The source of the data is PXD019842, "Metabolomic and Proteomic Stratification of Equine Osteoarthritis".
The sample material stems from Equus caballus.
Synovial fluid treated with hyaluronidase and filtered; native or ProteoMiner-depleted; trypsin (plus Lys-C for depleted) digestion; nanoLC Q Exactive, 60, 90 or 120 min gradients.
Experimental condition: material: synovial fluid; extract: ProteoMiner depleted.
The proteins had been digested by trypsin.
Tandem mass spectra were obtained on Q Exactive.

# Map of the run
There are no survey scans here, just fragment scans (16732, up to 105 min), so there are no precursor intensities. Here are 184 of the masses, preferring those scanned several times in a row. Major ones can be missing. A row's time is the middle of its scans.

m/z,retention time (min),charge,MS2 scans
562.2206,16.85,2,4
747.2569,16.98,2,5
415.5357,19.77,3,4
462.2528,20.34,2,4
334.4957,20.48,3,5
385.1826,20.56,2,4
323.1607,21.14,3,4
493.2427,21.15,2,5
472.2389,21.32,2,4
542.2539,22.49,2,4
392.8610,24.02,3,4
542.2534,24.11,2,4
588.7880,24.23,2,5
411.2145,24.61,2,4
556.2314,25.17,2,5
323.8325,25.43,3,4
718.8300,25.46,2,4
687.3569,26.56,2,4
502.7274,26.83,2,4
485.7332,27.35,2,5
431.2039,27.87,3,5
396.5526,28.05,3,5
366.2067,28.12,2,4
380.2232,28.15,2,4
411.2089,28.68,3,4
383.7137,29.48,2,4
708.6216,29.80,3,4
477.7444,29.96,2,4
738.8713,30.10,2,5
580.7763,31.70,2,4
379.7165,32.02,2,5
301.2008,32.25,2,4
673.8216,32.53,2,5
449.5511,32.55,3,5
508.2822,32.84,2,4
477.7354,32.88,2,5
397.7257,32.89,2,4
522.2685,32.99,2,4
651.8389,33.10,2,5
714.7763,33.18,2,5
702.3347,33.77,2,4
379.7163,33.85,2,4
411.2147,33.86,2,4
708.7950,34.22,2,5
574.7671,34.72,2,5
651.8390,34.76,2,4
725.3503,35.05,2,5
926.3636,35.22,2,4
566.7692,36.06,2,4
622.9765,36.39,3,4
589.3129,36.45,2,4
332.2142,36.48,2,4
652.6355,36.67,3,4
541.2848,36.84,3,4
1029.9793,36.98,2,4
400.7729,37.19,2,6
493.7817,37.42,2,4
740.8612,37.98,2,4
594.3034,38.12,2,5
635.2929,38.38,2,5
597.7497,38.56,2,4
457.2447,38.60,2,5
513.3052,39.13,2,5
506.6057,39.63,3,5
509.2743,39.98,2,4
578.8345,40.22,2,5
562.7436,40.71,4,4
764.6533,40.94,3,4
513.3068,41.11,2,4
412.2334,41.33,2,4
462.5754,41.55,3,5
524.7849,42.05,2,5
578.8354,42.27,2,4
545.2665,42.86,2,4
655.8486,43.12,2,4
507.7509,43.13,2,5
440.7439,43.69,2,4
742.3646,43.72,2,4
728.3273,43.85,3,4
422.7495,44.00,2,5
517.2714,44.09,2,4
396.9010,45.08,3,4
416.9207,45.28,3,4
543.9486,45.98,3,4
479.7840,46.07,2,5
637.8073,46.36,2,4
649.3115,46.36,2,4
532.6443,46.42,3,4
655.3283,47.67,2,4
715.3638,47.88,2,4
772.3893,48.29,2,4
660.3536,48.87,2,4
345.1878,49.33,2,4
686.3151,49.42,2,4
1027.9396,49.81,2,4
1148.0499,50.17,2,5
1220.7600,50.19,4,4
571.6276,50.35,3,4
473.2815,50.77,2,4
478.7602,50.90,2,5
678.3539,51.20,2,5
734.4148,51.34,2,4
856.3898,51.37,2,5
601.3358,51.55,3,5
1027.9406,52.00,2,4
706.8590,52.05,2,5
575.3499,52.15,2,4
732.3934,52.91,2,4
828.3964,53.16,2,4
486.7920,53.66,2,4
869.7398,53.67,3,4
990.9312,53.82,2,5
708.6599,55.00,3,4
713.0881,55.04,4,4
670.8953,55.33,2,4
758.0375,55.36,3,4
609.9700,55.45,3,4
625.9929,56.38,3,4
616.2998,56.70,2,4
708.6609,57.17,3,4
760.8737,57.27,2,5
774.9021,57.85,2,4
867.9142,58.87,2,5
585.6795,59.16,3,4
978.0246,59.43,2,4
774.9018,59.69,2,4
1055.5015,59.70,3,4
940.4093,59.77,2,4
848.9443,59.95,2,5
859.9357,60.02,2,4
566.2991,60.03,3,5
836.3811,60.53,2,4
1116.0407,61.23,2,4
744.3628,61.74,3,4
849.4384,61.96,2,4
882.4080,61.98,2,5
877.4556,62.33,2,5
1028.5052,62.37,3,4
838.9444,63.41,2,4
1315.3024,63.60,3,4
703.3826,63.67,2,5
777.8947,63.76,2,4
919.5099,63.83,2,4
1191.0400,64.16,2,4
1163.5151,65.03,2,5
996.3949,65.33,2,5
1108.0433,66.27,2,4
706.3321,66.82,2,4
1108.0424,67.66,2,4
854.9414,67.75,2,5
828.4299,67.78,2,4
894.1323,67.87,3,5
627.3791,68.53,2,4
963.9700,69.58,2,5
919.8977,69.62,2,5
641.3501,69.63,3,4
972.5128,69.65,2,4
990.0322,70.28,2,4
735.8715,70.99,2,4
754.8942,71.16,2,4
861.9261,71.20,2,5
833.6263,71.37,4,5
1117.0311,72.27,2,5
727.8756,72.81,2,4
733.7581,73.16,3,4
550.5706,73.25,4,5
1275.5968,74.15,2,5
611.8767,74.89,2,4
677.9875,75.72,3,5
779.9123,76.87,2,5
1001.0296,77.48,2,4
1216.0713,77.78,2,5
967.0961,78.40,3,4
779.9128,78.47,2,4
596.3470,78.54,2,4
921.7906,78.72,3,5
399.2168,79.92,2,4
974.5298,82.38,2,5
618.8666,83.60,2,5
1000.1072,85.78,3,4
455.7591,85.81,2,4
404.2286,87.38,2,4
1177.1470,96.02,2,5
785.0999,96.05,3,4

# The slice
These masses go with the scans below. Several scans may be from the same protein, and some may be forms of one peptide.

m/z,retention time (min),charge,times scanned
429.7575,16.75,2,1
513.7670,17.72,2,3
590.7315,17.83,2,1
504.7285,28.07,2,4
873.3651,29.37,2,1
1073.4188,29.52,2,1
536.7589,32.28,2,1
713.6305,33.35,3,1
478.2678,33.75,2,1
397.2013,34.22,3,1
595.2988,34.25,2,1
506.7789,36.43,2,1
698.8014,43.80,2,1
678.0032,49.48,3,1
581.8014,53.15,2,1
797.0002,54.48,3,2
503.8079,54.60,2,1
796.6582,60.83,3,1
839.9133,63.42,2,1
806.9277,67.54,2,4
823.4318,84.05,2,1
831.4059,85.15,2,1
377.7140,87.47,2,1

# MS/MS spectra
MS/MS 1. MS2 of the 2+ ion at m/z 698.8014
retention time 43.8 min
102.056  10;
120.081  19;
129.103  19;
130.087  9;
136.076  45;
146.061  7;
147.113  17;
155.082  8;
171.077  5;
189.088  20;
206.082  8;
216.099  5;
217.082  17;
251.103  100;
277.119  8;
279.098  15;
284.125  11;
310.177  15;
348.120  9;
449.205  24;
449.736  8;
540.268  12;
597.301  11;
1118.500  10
Top hit: DYSENTFTEYK, highly likely
From: Vitamin D-binding protein (GC, F6T0P6)
Fragment ions:
102.056  Imm-E
120.081  Imm-F
129.103  y1-H2O+
130.087  y1-NH3+
136.076  Imm-Y
147.113  y1+
189.088  internal-SE-CO
216.099  internal-NT
217.082  internal-SE
251.103  a2+
279.098  b2+
310.177  y2+
348.120  b3-H2O+
540.268  y4+
1118.500  y9+

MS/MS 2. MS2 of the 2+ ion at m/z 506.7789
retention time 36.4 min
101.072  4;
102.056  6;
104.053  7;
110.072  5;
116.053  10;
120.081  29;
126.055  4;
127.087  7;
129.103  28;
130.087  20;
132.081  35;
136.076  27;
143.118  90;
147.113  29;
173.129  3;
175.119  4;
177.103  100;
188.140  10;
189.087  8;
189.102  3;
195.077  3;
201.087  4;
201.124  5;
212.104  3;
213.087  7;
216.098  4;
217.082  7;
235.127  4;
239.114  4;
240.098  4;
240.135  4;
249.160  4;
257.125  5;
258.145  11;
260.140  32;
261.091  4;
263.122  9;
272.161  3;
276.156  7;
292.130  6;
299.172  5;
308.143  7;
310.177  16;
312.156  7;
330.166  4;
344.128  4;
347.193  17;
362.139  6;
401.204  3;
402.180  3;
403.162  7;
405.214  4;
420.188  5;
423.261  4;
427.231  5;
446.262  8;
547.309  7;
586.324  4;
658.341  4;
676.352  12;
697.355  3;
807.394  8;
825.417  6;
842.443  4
Top hit: (+57.02)-IQQYIYK, highly likely
From: SMB domain-containing protein (F6VTD3)
Fragment ions:
101.072  Imm-Q
129.103  y1-H2O+
130.087  y1-NH3+
136.076  Imm-Y
143.118  a1+
147.113  y1+
299.172  b2+
310.177  y2+
405.214  internal-QYI
420.188  internal-QQY
423.261  y3+
427.231  b3+
586.324  y4+
697.355  y5-NH3+
825.417  y6-NH3+
842.443  y6+

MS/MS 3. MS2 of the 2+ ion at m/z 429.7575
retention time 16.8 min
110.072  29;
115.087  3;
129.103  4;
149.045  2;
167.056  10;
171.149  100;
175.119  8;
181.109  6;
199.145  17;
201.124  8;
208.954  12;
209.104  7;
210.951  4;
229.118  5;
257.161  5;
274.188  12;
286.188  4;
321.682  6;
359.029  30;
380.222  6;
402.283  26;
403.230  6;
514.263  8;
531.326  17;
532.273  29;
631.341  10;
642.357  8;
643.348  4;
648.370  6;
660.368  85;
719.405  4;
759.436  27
Top hit: VVEEVRK, about even or VVEEKVR, less likely
Another sequence also explains some of the peaks.
From: 10-formyltetrahydrofolate dehydrogenase (ALDH1L1, H9H007), if the peptide is right
Fragment ions (best match):
129.103  y1-H2O+
171.149  a2+
199.145  b2+
201.124  internal-VE-CO
229.118  internal-VE
257.161  y4-H2O++
286.188  y2-NH3+
321.682  y5-H2O++
380.222  y6++
402.283  y3+
514.263  internal-EEVR
531.326  y4+
642.357  y5-H2O+
643.348  y5-NH3+
660.368  y5+
759.436  y6+

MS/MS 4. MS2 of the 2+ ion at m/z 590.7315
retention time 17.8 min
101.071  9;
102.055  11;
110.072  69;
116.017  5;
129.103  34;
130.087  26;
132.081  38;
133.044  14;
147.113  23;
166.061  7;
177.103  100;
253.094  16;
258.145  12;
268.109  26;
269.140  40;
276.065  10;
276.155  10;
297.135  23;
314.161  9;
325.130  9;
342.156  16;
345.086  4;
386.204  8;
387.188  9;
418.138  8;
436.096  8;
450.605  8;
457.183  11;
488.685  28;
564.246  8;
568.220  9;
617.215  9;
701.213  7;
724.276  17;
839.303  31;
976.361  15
Top hit: (+57.02)-FHDC(+57.02)C(+57.02)QEK, highly likely
From: Vitamin D-binding protein (GC, F6T0P6)
Fragment ions:
101.071  Imm-Q
102.055  Imm-E
110.072  Imm-H
129.103  y1-H2O+
130.087  y1-NH3+
133.044  Imm-C(cam)
147.113  y1+
177.103  a1+
253.094  internal-HD
258.145  y2-H2O+
276.065  internal-DC(+57.02)
276.155  y2+
314.161  a2+
342.156  b2+
386.204  y3-H2O+
387.188  y3-NH3+
418.138  internal-C(+57.02)QE
436.096  internal-DC(+57.02)C(+57.02)
457.183  b3+
488.685  y7++
564.246  y4+
617.215  b4+
724.276  y5+
839.303  y6+
976.361  y7+

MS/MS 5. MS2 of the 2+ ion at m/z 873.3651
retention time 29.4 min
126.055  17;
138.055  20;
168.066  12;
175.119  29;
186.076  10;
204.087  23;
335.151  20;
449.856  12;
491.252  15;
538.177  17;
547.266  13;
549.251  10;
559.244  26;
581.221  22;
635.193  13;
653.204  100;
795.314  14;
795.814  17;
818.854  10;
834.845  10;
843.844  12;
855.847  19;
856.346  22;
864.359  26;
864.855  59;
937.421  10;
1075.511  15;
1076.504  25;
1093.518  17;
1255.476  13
Top hit: EEQEDPYLNDRC(+57.02)R plus a sodium ion in place of a proton (+21.982 Da), site not determined, about even
From: Fibulin-1 (FBLN1, A0A3Q2GXX5), if the peptide is right
Fragment ions:
175.119  y1+
335.151  y2+
491.252  y3+
538.177  b4+
547.266  y8++
635.193  b5-H2O+
653.204  b5+
864.359  p-H2O++
864.855  p-NH3++
1075.511  y8-H2O+
1076.504  y8-NH3+
1093.518  y8+
1255.476  b10+

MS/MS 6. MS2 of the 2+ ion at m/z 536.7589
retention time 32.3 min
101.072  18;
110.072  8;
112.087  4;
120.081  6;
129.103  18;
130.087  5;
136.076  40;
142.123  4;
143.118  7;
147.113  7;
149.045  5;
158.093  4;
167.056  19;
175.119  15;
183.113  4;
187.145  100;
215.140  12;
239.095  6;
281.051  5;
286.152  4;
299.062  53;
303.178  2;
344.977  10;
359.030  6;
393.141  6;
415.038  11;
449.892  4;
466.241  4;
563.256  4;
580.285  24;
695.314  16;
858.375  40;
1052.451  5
Top hit: TLYDNYQR, almost certain
From: Amyloid beta A4 precursor protein-binding family B member 1-interacting protein (APBB1IP, F6WE40)
Fragment ions:
101.072  Imm-Q
112.087  Imm-R-NH3
136.076  Imm-Y
158.093  y1-NH3+
175.119  y1+
187.145  a2+
215.140  b2+
286.152  y2-NH3+
303.178  y2+
393.141  internal-YDN
466.241  y3+
563.256  y4-NH3+
580.285  y4+
695.314  y5+
858.375  y6+

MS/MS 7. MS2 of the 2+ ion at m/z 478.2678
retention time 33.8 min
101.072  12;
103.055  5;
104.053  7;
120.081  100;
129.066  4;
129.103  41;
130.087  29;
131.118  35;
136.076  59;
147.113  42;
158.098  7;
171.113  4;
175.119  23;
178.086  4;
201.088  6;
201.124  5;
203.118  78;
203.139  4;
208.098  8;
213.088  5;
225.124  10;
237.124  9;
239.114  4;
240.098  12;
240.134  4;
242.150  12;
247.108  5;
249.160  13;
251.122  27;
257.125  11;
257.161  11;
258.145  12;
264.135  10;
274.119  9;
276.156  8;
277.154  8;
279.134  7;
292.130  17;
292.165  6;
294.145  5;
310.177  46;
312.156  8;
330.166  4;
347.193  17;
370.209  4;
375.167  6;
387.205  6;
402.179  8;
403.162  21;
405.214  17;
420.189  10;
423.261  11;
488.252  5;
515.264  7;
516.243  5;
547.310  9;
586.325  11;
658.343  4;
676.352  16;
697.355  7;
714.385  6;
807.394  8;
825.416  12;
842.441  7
Against scan 2, this peptide measures about 57.02 Da lighter. Recurring here: that scan's y1+, y2+, y3+, y4+ and y6+. Moved by the same mass: that scan's b2+ to 242.150, b3+ to 370.209.
Top hit: IQQYIYK, almost certain
From: SMB domain-containing protein (F6VTD3)
Fragment ions:
101.072  Imm-Q
129.103  y1-H2O+
130.087  y1-NH3+
136.076  Imm-Y
147.113  y1+
225.124  b2-NH3+
242.150  b2+
292.165  y2-H2O+
310.177  y2+
370.209  b3+
405.214  internal-QYI
420.189  internal-QQY
423.261  y3+
515.264  b4-H2O+
516.243  b4-NH3+
586.325  y4+
697.355  y5-NH3+
714.385  y5+
825.416  y6-NH3+
842.441  y6+
Likely also present: FMETVAEK, 2+, precursor 477.74. Ions: y2+ 276.156, y3+ 347.193, y5+ 547.310, y6+ 676.352, y7+ 807.394

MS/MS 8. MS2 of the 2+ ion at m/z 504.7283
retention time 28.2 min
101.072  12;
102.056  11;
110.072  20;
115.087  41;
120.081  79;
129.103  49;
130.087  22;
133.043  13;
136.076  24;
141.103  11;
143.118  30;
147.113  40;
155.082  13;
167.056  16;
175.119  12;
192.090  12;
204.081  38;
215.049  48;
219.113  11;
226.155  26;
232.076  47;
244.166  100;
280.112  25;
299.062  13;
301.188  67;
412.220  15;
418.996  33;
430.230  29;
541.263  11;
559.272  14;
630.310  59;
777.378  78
Top hit: no confident match

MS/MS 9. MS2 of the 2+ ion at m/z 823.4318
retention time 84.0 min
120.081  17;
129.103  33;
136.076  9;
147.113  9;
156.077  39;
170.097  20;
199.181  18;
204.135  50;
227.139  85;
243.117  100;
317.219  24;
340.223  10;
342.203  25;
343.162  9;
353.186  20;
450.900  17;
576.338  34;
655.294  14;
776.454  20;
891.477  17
Top hit: none found

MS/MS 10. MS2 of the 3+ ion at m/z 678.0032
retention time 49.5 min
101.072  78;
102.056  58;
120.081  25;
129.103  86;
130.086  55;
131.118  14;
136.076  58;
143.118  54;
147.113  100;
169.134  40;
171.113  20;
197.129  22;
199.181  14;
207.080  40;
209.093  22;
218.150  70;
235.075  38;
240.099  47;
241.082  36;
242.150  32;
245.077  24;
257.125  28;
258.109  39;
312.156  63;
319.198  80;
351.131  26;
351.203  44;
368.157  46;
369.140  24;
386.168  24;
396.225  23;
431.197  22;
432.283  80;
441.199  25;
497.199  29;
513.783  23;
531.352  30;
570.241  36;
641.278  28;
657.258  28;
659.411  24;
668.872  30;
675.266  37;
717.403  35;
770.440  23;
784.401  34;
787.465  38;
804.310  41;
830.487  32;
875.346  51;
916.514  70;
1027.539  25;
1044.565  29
Top hit: M(+15.99)SPVDEEALQEQQVLTAK, almost certain
From: Angiotensinogen (AGT, F6W4R2)
Fragment ions:
101.072  Imm-Q
102.056  Imm-E
129.103  y1-H2O+
130.086  y1-NH3+
147.113  y1+
169.134  internal-PV-CO
197.129  internal-PV
207.080  a2+
218.150  y2+
235.075  b2+
240.099  internal-QE-H2O
242.150  internal-LQ
245.077  internal-DE
257.125  internal-QQ
258.109  internal-QE
312.156  internal-PVD
319.198  y3+
368.157  internal-QEQ-H2O
386.168  internal-QEQ
431.197  b4+
432.283  y4+
441.199  internal-PVDE
513.783  y9-H2O++
531.352  y5+
570.241  internal-PVDEE
641.278  internal-PVDEEA
657.258  b6-H2O+
659.411  y6+
675.266  b6+
770.440  y7-NH3+
787.465  y7+
804.310  b7+
875.346  b8+
916.514  y8+
1027.539  y9-NH3+
1044.565  y9+

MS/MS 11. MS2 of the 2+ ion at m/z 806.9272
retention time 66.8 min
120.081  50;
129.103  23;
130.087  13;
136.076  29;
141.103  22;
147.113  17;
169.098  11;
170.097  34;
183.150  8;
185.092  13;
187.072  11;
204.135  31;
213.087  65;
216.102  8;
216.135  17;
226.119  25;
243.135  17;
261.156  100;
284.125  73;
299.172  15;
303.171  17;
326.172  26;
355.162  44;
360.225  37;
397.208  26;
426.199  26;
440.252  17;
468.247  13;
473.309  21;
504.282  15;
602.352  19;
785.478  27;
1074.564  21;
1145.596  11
Top hit: unknown

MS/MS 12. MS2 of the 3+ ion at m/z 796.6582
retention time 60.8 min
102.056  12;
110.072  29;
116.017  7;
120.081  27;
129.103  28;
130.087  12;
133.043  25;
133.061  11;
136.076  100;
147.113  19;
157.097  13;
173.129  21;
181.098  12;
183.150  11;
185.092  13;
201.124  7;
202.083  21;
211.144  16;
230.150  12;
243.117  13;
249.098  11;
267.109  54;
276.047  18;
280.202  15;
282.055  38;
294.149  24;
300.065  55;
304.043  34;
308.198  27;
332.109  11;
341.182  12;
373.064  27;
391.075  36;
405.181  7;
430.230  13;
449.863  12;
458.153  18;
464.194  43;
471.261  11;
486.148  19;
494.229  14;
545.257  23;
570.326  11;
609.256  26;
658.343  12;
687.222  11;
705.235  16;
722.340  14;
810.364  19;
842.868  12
Top hit: C(+39.99)C(+57.02)SINSPPLYC(+57.02)DSEIDAEM(+15.99)K, about even
From: Vitamin D-binding protein (GC, F6T0P6), if the peptide is right
Fragment ions:
102.056  Imm-E
116.017  a1+
129.103  y1-H2O+
130.087  y1-NH3+
133.043  Imm-C(cam)
136.076  Imm-Y
147.113  y1+
230.150  y2-CH4SO+
276.047  a2+
294.149  y2+
304.043  b2+
308.198  internal-PPL
332.109  internal-DSE
373.064  b3-H2O+
391.075  b3+
405.181  y3-H2O+
430.230  y4-CH4SO+
471.261  internal-PPLY
486.148  b4-H2O+
494.229  y4+
545.257  y5-CH4SO+
609.256  y5+
658.343  y6-CH4SO+
687.222  b6-H2O+
705.235  b6+
722.340  y6+

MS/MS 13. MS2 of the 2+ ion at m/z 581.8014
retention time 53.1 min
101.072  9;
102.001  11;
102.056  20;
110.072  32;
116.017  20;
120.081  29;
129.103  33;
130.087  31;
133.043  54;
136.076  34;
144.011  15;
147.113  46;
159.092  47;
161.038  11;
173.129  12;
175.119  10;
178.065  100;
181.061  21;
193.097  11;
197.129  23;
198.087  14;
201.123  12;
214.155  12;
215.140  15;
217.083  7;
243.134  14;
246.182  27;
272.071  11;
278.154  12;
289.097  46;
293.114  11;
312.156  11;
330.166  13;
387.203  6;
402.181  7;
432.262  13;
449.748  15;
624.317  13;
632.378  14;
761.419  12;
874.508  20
Top hit: C(+57.02)QLESLWVK, almost certain
From: Ribonuclease inhibitor (RNH1, A0A3Q2GW51)
Fragment ions:
101.072  Imm-Q
102.056  Imm-E
129.103  y1-H2O+
130.087  y1-NH3+
133.043  a1+
147.113  y1+
159.092  Imm-W
246.182  y2+
272.071  b2-NH3+
289.097  b2+
312.156  internal-LES-H2O
330.166  internal-LES
387.203  internal-SLW
402.181  b3+
432.262  y3+
632.378  y5+
761.419  y6+
874.508  y7+

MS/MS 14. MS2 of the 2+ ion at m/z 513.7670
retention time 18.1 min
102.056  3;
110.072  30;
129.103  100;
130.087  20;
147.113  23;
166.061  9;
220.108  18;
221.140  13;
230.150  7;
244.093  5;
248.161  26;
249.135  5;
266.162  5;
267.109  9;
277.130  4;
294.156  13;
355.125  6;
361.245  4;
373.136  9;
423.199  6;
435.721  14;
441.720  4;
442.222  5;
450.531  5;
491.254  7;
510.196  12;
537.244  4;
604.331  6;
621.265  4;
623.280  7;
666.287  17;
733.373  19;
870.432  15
Top hit: (+57.02)-VHENEITK, highly likely
From: Decorin (DCN, O46542)
Fragment ions:
102.056  Imm-E
110.072  Imm-H
129.103  a1+
130.087  y1-NH3+
147.113  y1+
230.150  y2-H2O+
244.093  internal-EN
248.161  y2+
266.162  a2+
267.109  internal-HE
294.156  b2+
355.125  internal-ENE-H2O
361.245  y3+
373.136  internal-ENE
423.199  b3+
435.721  y7++
510.196  internal-HENE
537.244  b4+
604.331  y5+
666.287  b5+
733.373  y6+
870.432  y7+

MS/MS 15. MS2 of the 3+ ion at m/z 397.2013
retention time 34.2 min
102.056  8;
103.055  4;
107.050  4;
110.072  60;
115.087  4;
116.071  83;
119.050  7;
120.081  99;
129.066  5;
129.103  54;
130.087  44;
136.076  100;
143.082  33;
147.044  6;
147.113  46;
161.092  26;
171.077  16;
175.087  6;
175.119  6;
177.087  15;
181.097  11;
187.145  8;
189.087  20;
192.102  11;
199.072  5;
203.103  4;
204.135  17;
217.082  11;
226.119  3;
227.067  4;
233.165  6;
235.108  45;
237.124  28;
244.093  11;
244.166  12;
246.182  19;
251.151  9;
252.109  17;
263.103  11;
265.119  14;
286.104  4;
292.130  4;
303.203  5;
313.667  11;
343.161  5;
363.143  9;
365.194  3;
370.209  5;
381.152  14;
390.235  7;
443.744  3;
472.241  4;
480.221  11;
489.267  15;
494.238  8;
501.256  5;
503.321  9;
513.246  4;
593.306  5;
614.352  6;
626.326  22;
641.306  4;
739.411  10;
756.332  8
Top hit: STDFLHNEVK, almost certain
From: SMB domain-containing protein (F6VTD3)
Fragment ions:
102.056  Imm-E
110.072  Imm-H
120.081  Imm-F
129.103  y1-H2O+
130.087  y1-NH3+
147.113  y1+
161.092  a2+
171.077  b2-H2O+
189.087  b2+
246.182  y2+
286.104  b3-H2O+
313.667  y5++
343.161  internal-NEV
363.143  internal-HNE-H2O
365.194  internal-LHN
370.209  y6++
381.152  internal-HNE
443.744  y7++
472.241  y4-NH3+
480.221  internal-HNEV
489.267  y4+
494.238  internal-LHNE
501.256  y8++
513.246  internal-DFLH
626.326  y5+
739.411  y6+

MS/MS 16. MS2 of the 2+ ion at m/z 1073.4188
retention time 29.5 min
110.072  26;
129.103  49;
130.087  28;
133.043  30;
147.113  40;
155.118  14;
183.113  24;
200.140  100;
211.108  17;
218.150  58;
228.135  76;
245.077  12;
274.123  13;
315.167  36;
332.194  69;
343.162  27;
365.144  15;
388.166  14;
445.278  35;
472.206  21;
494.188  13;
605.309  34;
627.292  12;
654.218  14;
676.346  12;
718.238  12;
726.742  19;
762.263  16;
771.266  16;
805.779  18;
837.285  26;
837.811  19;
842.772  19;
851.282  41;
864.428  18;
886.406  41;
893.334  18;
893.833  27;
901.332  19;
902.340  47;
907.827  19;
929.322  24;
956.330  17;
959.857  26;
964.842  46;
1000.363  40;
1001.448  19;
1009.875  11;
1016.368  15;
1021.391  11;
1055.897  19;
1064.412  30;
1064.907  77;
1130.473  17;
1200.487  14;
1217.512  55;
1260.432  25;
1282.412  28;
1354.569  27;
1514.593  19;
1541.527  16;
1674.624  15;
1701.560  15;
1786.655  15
Top hit: NLDEC(+57.02)C(+57.02)HSEDSTAC(+57.02)LNAK + a sodium ion in place of a proton (+21.982 Da) (site open), highly likely
From: Vitamin D-binding protein (GC, F6T0P6)
Fragment ions:
110.072  Imm-H
129.103  y1-H2O+
130.087  y1-NH3+
133.043  Imm-C(cam)
147.113  y1+
200.140  a2+
211.108  b2-NH3+
218.150  y2+
228.135  b2+
245.077  internal-DE
274.123  internal-C(+57.02)L
315.167  a3+
332.194  y3+
343.162  b3+
388.166  internal-C(+57.02)LN
445.278  y4+
472.206  b4+
605.309  y5+
676.346  y6+
726.742  b12-H2O++
762.263  b13-H2O++
771.266  b13++
837.811  y14++
842.772  b14-NH3++
851.282  b14++
864.428  y8+
893.334  y15-H2O++
893.833  y15-NH3++
901.332  a7+
902.340  y15++
907.827  b15++
929.322  b7+
956.330  b16-NH3++
959.857  y16++
964.842  b16++
1000.363  b17++
1016.368  b8+
1064.412  p-H2O++
1064.907  p-NH3++
1130.473  y10+
1200.487  y11-NH3+
1217.512  y11+
1282.412  b10+
1354.569  y12+
1514.593  y13+
1541.527  b13+
1674.624  y14+
1701.560  b14+
1786.655  y15-NH3+

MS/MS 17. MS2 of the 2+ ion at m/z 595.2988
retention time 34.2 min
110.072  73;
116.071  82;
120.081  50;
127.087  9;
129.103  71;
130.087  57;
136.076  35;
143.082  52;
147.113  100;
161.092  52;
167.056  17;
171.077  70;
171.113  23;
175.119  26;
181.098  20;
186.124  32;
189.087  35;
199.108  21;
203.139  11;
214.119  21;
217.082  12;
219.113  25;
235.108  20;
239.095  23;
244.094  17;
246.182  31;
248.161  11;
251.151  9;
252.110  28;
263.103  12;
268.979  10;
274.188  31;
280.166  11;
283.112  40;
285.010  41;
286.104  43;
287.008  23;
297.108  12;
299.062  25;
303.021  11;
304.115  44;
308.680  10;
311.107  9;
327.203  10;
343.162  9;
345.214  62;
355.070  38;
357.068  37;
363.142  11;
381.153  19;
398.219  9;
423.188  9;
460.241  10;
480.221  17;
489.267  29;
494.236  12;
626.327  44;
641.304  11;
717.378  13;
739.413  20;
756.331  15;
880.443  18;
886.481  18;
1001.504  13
The same neutral mass as scan 15, in a different charge state and at about the same time. The peaks in common include that scan's b2+, y1+, y2+, y4+, y5+ and y6+.
Top hit: STDFLHNEVK, almost certain
From: SMB domain-containing protein (F6VTD3)
Fragment ions:
110.072  Imm-H
120.081  Imm-F
129.103  y1-H2O+
130.087  y1-NH3+
147.113  y1+
161.092  a2+
171.077  b2-H2O+
189.087  b2+
246.182  y2+
286.104  b3-H2O+
304.115  b3+
343.162  internal-NEV
363.142  internal-HNE-H2O
381.153  internal-HNE
398.219  internal-FLH
480.221  internal-HNEV
489.267  y4+
494.236  internal-LHNE
626.327  y5+
739.413  y6+
886.481  y7+
1001.504  y8+

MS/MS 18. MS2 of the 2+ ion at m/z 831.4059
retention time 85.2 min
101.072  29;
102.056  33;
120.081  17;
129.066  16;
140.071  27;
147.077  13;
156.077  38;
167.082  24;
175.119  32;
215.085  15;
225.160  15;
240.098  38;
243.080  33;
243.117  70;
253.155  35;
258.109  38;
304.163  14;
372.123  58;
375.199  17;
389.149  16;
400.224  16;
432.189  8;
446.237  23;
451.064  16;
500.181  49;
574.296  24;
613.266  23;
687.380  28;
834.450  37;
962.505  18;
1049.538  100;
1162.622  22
Top hit: (-17.03)-QMEQISQFLQAAER, almost certain
From: Transgelin (TAGLN2, F6QXN5)
Fragment ions:
101.072  Imm-Q
102.056  Imm-E
120.081  Imm-F
175.119  y1+
215.085  a2+
240.098  internal-EQ-H2O
243.080  b2+
258.109  internal-EQ
304.163  y2+
372.123  b3+
375.199  y3+
389.149  internal-MEQ
446.237  y4+
500.181  b4+
574.296  y5+
613.266  b5+
687.380  y6+
834.450  y7+
962.505  y8+
1049.538  y9+
1162.622  y10+

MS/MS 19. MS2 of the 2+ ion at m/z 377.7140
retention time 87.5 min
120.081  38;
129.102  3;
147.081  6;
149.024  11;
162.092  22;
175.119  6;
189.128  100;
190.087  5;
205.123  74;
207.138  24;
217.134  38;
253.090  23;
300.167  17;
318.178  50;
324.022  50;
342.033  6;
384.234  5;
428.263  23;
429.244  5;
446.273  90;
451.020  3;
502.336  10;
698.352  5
Top hit: unknown

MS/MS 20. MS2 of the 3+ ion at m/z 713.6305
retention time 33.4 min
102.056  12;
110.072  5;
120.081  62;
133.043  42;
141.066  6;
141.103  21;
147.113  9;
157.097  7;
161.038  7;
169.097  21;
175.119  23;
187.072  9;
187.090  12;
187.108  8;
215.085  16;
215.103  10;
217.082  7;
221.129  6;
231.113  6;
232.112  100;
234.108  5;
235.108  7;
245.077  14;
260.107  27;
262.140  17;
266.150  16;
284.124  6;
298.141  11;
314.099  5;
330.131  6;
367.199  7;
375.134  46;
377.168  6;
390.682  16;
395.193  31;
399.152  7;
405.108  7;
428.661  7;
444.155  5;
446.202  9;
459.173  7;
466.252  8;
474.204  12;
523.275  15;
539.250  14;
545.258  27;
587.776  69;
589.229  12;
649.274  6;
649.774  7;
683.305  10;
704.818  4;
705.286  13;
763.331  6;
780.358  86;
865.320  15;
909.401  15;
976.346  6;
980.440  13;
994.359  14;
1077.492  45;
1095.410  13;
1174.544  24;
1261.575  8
Top hit: C(+57.02)VDVDEC(+57.02)SPPAEPC(+57.02)GPGHR, almost certain
From: Fibulin-1 (FBLN1, A0A3Q2GXX5)
Fragment ions:
102.056  Imm-E
110.072  Imm-H
133.043  a1+
141.103  internal-PA-CO
169.097  internal-PA
175.119  y1+
187.108  internal-VD-CO
215.103  internal-VD
217.082  internal-DE-CO
232.112  a2+
245.077  internal-DE
260.107  b2+
262.140  y5++
266.150  internal-PPA
298.141  internal-PAE
330.131  internal-DVD
375.134  b3+
390.682  y7++
395.193  internal-PPAE
405.108  internal-DEC(+57.02)
444.155  internal-EPC(+57.02)G
446.202  y8-H2O++
459.173  internal-DVDE
466.252  y4+
474.204  b4+
523.275  y5+
539.250  y10++
587.776  y11++
589.229  b5+
683.305  y6+
763.331  y7-NH3+
780.358  y7+
909.401  y8+
980.440  y9+
1077.492  y10+
1174.544  y11+
1261.575  y12+

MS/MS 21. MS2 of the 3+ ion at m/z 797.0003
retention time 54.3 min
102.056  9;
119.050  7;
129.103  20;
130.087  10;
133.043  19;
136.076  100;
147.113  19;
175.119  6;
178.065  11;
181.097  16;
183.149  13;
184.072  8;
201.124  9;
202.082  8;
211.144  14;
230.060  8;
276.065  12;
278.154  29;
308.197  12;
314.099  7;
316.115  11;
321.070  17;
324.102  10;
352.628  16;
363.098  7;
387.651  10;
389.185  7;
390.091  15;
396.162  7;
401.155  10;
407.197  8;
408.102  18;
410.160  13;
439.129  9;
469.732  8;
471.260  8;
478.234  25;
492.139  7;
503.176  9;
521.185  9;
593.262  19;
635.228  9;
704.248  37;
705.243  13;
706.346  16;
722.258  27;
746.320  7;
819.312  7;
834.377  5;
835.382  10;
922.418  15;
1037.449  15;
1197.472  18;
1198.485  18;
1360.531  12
Top hit: C(+57.02)C(+57.02)SINSPPLYC(+57.02)DSEIDAEMK, almost certain
From: Vitamin D-binding protein (GC, F6T0P6)
Fragment ions:
102.056  Imm-E
129.103  y1-H2O+
130.087  y1-NH3+
133.043  a1+
136.076  Imm-Y
147.113  y1+
183.149  internal-PL-CO
184.072  internal-NS-H2O
201.124  internal-SI
202.082  internal-NS
211.144  internal-PL
276.065  internal-C(+57.02)D
278.154  y2+
308.197  internal-PPL
316.115  internal-DAE
321.070  b2+
324.102  internal-YC(+57.02)
363.098  internal-C(+57.02)DS
389.185  y3-H2O+
390.091  b3-H2O+
407.197  y3+
408.102  b3+
439.129  internal-YC(+57.02)D
471.260  internal-PPLY
478.234  y4+
492.139  internal-C(+57.02)DSE
503.176  b4-H2O+
521.185  b4+
593.262  y5+
635.228  b5+
704.248  b6-H2O+
706.346  y6+
722.258  b6+
746.320  internal-PPLYC(+57.02)D
819.312  b7+
834.377  y14++
835.382  y7+
922.418  y8+
1037.449  y9+
1197.472  y10+
1198.485  y10+ iso1
1360.531  y11+

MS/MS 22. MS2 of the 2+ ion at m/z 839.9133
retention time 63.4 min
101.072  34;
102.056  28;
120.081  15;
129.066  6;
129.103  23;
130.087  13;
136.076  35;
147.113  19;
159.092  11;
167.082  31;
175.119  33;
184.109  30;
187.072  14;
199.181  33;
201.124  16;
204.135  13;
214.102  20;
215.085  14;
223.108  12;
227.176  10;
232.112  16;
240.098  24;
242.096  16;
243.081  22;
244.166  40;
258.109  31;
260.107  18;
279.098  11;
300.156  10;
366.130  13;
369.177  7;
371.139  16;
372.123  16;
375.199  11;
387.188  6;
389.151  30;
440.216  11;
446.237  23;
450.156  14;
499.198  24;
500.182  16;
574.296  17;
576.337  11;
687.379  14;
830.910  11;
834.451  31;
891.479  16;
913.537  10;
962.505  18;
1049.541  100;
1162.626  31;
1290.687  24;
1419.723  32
Relative to scan 18, the neutral mass is about 17.01 Da heavier. The peaks in common include that scan's y3+, y4+, y5+, y6+, y7+, y8+, y9+ and y10+.
Top hit: QMEQISQFLQAAER, highly likely
From: Transgelin (TAGLN2, F6QXN5)
Fragment ions:
101.072  a1+
102.056  Imm-E
120.081  Imm-F
175.119  y1+
201.124  internal-IS
232.112  a2+
240.098  internal-EQ-H2O
242.096  b2-H2O+
243.081  b2-NH3+
258.109  internal-EQ
260.107  b2+
371.139  b3-H2O+
372.123  b3-NH3+
375.199  y3+
389.151  b3+
446.237  y4+
499.198  b4-H2O+
500.182  b4-NH3+
574.296  y5+
687.379  y6+
830.910  p-H2O++
834.451  y7+
962.505  y8+
1049.541  y9+
1162.626  y10+
1290.687  y11+
1419.723  y12+

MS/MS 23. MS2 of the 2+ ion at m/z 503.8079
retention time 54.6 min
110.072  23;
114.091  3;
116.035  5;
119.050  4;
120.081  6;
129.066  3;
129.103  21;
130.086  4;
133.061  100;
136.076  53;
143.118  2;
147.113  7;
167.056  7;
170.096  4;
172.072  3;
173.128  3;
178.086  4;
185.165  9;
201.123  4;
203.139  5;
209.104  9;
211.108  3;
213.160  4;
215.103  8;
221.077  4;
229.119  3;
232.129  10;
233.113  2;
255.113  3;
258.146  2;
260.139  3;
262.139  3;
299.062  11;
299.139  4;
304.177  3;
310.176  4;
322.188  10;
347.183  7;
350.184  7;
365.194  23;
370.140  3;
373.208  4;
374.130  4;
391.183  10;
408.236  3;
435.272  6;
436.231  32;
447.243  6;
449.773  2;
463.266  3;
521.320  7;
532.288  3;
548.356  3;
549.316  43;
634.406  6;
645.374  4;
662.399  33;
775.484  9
Top hit: NLHALILVN, almost certain
From: Decorin (DCN, O46542)
Fragment ions:
110.072  Imm-H
116.035  y1-NH3+
133.061  y1+
185.165  internal-LV-CO
209.104  internal-HA
211.108  b2-NH3+
213.160  internal-LV
215.103  y2-NH3+
232.129  y2+
322.188  internal-LHA
347.183  b3-H2O+
365.194  b3+
408.236  a4+
435.272  internal-LHAL
436.231  b4+
521.320  a5+
532.288  b5-NH3+
549.316  b5+
634.406  a6+
645.374  b6-NH3+
662.399  b6+
775.484  b7+

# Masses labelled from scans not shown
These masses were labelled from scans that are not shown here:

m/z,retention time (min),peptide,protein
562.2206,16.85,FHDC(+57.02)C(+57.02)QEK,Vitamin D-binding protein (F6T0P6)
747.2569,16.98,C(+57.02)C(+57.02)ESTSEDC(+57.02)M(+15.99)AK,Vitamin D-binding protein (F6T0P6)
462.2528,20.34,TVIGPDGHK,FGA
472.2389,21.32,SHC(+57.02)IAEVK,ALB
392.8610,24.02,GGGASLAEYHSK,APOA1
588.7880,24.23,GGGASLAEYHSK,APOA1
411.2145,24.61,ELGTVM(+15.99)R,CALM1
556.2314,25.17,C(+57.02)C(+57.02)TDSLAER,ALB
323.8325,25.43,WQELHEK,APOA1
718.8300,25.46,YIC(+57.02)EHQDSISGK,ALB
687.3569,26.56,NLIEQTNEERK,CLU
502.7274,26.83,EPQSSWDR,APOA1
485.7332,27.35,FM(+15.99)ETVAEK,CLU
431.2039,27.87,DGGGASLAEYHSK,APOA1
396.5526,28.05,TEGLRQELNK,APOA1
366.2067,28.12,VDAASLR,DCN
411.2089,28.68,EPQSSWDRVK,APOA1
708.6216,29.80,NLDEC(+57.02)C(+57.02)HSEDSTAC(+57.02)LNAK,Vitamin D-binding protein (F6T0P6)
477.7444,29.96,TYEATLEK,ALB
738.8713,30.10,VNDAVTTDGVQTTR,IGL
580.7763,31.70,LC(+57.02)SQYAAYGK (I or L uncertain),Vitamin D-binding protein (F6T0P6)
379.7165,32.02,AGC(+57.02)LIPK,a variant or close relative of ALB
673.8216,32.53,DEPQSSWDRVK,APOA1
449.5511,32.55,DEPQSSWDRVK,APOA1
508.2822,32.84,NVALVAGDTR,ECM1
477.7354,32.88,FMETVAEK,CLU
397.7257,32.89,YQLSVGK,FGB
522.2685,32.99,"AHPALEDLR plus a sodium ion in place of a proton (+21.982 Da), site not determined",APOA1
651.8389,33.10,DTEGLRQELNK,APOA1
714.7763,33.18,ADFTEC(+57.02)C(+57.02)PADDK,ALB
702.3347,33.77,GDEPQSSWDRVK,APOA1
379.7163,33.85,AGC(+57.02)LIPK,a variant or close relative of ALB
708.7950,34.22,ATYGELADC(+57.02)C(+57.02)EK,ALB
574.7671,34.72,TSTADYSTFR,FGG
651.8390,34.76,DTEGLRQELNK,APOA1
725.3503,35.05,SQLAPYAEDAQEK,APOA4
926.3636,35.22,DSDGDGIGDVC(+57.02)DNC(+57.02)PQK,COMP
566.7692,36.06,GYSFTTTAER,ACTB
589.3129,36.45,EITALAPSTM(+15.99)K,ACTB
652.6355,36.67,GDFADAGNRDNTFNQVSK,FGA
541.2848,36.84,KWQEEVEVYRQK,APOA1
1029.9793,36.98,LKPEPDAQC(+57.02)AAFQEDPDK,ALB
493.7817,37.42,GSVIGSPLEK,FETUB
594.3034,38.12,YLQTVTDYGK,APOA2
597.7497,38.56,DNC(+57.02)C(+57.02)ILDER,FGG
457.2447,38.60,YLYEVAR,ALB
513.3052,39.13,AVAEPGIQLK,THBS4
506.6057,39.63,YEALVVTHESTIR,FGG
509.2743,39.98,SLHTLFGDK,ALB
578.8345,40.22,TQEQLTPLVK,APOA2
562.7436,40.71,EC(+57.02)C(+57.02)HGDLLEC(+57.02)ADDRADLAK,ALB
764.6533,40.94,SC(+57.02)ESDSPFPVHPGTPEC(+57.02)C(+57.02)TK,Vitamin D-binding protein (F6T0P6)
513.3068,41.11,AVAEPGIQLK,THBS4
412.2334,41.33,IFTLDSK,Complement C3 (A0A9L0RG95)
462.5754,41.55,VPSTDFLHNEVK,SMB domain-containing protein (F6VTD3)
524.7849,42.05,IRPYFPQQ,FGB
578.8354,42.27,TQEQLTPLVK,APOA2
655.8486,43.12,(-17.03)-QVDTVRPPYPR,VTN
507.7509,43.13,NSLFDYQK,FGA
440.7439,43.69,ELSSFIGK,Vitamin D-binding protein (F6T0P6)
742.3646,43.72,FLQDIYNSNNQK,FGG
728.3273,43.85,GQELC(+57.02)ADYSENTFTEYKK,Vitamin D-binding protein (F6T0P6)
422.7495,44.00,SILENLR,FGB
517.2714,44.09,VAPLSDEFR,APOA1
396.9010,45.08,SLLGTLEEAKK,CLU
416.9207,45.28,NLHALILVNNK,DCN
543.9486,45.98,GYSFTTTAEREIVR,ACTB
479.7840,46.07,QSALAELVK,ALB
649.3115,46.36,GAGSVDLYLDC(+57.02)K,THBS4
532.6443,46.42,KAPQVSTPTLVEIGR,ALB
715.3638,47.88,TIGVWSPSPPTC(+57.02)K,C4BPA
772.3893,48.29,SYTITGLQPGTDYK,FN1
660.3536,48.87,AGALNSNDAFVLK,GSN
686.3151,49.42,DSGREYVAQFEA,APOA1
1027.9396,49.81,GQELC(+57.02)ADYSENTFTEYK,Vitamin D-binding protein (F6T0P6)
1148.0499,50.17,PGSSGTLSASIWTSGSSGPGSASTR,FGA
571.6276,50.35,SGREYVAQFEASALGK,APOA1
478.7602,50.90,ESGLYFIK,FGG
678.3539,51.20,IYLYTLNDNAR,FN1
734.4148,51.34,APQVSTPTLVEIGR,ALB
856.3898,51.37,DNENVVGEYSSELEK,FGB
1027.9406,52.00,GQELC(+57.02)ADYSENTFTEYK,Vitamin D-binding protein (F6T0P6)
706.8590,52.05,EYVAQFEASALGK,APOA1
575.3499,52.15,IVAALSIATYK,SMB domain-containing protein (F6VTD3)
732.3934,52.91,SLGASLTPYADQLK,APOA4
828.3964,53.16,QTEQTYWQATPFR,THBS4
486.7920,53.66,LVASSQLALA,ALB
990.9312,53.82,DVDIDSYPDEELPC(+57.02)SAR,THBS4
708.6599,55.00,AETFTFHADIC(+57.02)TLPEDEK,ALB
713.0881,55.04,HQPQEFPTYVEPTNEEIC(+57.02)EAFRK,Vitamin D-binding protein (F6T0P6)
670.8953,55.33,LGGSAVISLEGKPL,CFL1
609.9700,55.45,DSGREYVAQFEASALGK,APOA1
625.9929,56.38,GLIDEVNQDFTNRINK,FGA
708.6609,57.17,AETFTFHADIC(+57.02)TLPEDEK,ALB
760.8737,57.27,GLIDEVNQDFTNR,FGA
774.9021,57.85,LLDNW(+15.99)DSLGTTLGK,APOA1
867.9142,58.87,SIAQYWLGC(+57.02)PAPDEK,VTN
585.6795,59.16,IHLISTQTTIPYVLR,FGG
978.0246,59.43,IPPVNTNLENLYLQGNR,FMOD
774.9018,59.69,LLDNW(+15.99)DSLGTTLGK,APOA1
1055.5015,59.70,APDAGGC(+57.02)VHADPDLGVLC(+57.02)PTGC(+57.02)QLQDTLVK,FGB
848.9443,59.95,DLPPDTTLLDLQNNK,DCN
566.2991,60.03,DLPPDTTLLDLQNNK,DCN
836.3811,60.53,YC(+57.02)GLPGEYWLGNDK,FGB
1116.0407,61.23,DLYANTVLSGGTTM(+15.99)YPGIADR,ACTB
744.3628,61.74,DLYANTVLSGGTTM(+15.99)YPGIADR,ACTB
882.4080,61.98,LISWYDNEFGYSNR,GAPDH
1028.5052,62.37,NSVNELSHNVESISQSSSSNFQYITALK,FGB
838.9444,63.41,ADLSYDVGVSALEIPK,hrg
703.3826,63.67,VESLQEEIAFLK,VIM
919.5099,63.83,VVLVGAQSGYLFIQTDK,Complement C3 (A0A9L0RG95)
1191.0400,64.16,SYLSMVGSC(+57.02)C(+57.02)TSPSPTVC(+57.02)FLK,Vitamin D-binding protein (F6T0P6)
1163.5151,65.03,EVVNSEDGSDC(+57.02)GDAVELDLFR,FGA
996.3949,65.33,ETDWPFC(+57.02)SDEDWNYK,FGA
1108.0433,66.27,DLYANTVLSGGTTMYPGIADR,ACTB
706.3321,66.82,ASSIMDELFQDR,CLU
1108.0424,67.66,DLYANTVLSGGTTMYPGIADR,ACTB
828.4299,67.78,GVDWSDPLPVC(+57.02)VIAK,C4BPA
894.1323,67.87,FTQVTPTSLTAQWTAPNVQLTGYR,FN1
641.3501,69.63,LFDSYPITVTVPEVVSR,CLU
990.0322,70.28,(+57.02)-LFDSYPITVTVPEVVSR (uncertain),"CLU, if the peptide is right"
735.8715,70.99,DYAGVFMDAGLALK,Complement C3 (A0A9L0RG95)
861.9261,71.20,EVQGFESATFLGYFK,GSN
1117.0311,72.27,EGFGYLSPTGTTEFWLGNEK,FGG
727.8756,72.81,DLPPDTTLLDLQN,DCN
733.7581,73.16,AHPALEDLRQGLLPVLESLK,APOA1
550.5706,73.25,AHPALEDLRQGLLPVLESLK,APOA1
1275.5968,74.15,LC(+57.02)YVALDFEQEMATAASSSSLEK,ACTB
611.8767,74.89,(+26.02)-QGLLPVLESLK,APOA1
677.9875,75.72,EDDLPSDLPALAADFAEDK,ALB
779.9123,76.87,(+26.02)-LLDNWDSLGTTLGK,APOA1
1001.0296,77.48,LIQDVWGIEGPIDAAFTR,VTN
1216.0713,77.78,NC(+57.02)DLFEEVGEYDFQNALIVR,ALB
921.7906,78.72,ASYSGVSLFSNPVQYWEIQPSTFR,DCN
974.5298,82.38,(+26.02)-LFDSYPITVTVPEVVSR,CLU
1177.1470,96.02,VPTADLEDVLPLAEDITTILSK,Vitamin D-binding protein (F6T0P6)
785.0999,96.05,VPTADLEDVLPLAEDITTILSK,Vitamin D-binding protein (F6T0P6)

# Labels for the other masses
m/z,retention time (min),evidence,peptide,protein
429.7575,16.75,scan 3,VVEEVRK (uncertain),"ALDH1L1, if the peptide is right"
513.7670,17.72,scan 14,(+57.02)-VHENEITK,DCN
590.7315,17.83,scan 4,(+57.02)-FHDC(+57.02)C(+57.02)QEK,Vitamin D-binding protein (F6T0P6)
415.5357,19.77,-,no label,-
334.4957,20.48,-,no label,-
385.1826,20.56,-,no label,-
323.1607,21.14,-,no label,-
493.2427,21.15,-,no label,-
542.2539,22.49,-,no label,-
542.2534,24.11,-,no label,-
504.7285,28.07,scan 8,no label,-
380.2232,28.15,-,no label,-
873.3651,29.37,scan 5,"EEQEDPYLNDRC(+57.02)R plus a sodium ion in place of a proton (+21.982 Da), site not determined (only a guess)","FBLN1, if the peptide is right"
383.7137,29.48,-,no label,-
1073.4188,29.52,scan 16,NLDEC(+57.02)C(+57.02)HSEDSTAC(+57.02)LNAK with a sodium ion in place of a proton (+21.982 Da); the site is not settled,Vitamin D-binding protein (F6T0P6)
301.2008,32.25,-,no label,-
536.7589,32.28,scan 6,TLYDNYQR,APBB1IP
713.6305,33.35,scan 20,C(+57.02)VDVDEC(+57.02)SPPAEPC(+57.02)GPGHR,FBLN1
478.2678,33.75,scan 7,IQQYIYK,SMB domain-containing protein (F6VTD3)
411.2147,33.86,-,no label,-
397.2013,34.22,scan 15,STDFLHNEVK,SMB domain-containing protein (F6VTD3)
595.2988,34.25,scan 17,STDFLHNEVK,SMB domain-containing protein (F6VTD3)
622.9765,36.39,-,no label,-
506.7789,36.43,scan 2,(+57.02)-IQQYIYK,SMB domain-containing protein (F6VTD3)
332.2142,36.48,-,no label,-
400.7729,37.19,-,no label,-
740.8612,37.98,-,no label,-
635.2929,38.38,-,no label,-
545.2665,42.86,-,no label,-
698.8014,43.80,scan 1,DYSENTFTEYK,Vitamin D-binding protein (F6T0P6)
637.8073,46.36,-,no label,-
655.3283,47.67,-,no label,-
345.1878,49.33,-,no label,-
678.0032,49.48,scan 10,M(+15.99)SPVDEEALQEQQVLTAK,AGT
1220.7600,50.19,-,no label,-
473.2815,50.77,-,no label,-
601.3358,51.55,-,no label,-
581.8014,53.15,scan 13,C(+57.02)QLESLWVK,RNH1
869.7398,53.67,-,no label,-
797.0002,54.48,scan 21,C(+57.02)C(+57.02)SINSPPLYC(+57.02)DSEIDAEMK,Vitamin D-binding protein (F6T0P6)
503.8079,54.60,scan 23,NLHALILVN,DCN
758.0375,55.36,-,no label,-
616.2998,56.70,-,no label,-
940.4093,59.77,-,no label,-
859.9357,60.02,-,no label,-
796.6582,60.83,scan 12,C(+39.99)C(+57.02)SINSPPLYC(+57.02)DSEIDAEM(+15.99)K (only a guess),"Vitamin D-binding protein (F6T0P6), if the peptide is right"
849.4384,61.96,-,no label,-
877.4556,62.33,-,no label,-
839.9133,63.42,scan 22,QMEQISQFLQAAER,TAGLN2
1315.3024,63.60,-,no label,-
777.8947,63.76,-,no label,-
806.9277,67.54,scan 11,no label,-
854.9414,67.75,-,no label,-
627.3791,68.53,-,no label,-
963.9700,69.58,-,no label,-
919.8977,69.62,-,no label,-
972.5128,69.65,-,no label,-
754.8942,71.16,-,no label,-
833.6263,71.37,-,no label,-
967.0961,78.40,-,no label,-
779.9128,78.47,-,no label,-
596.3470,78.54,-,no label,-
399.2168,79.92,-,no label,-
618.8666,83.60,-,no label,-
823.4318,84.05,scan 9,no label,-
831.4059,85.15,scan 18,(-17.03)-QMEQISQFLQAAER,TAGLN2
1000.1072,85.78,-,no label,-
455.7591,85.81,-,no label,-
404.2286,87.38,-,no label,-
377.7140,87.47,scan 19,no label,-

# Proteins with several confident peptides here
- Scans 1, 4, 16 and 21: 4 peptides of Vitamin D-binding protein (GC, F6T0P6). These scans cover residues 310-317, 385-402, 423-433 and 466-485 of its 488 residues. Scan 12 may belong here too.
- Scans 2, 7, 15 and 17: 2 peptides of SMB domain-containing protein (F6VTD3). These scans cover residues 234-240 and 299-308 of its 374 residues.
- Scans 14 and 23: 2 peptides of Decorin (DCN, O46542). These scans cover residues 107-115 and 158-165 of its 360 residues.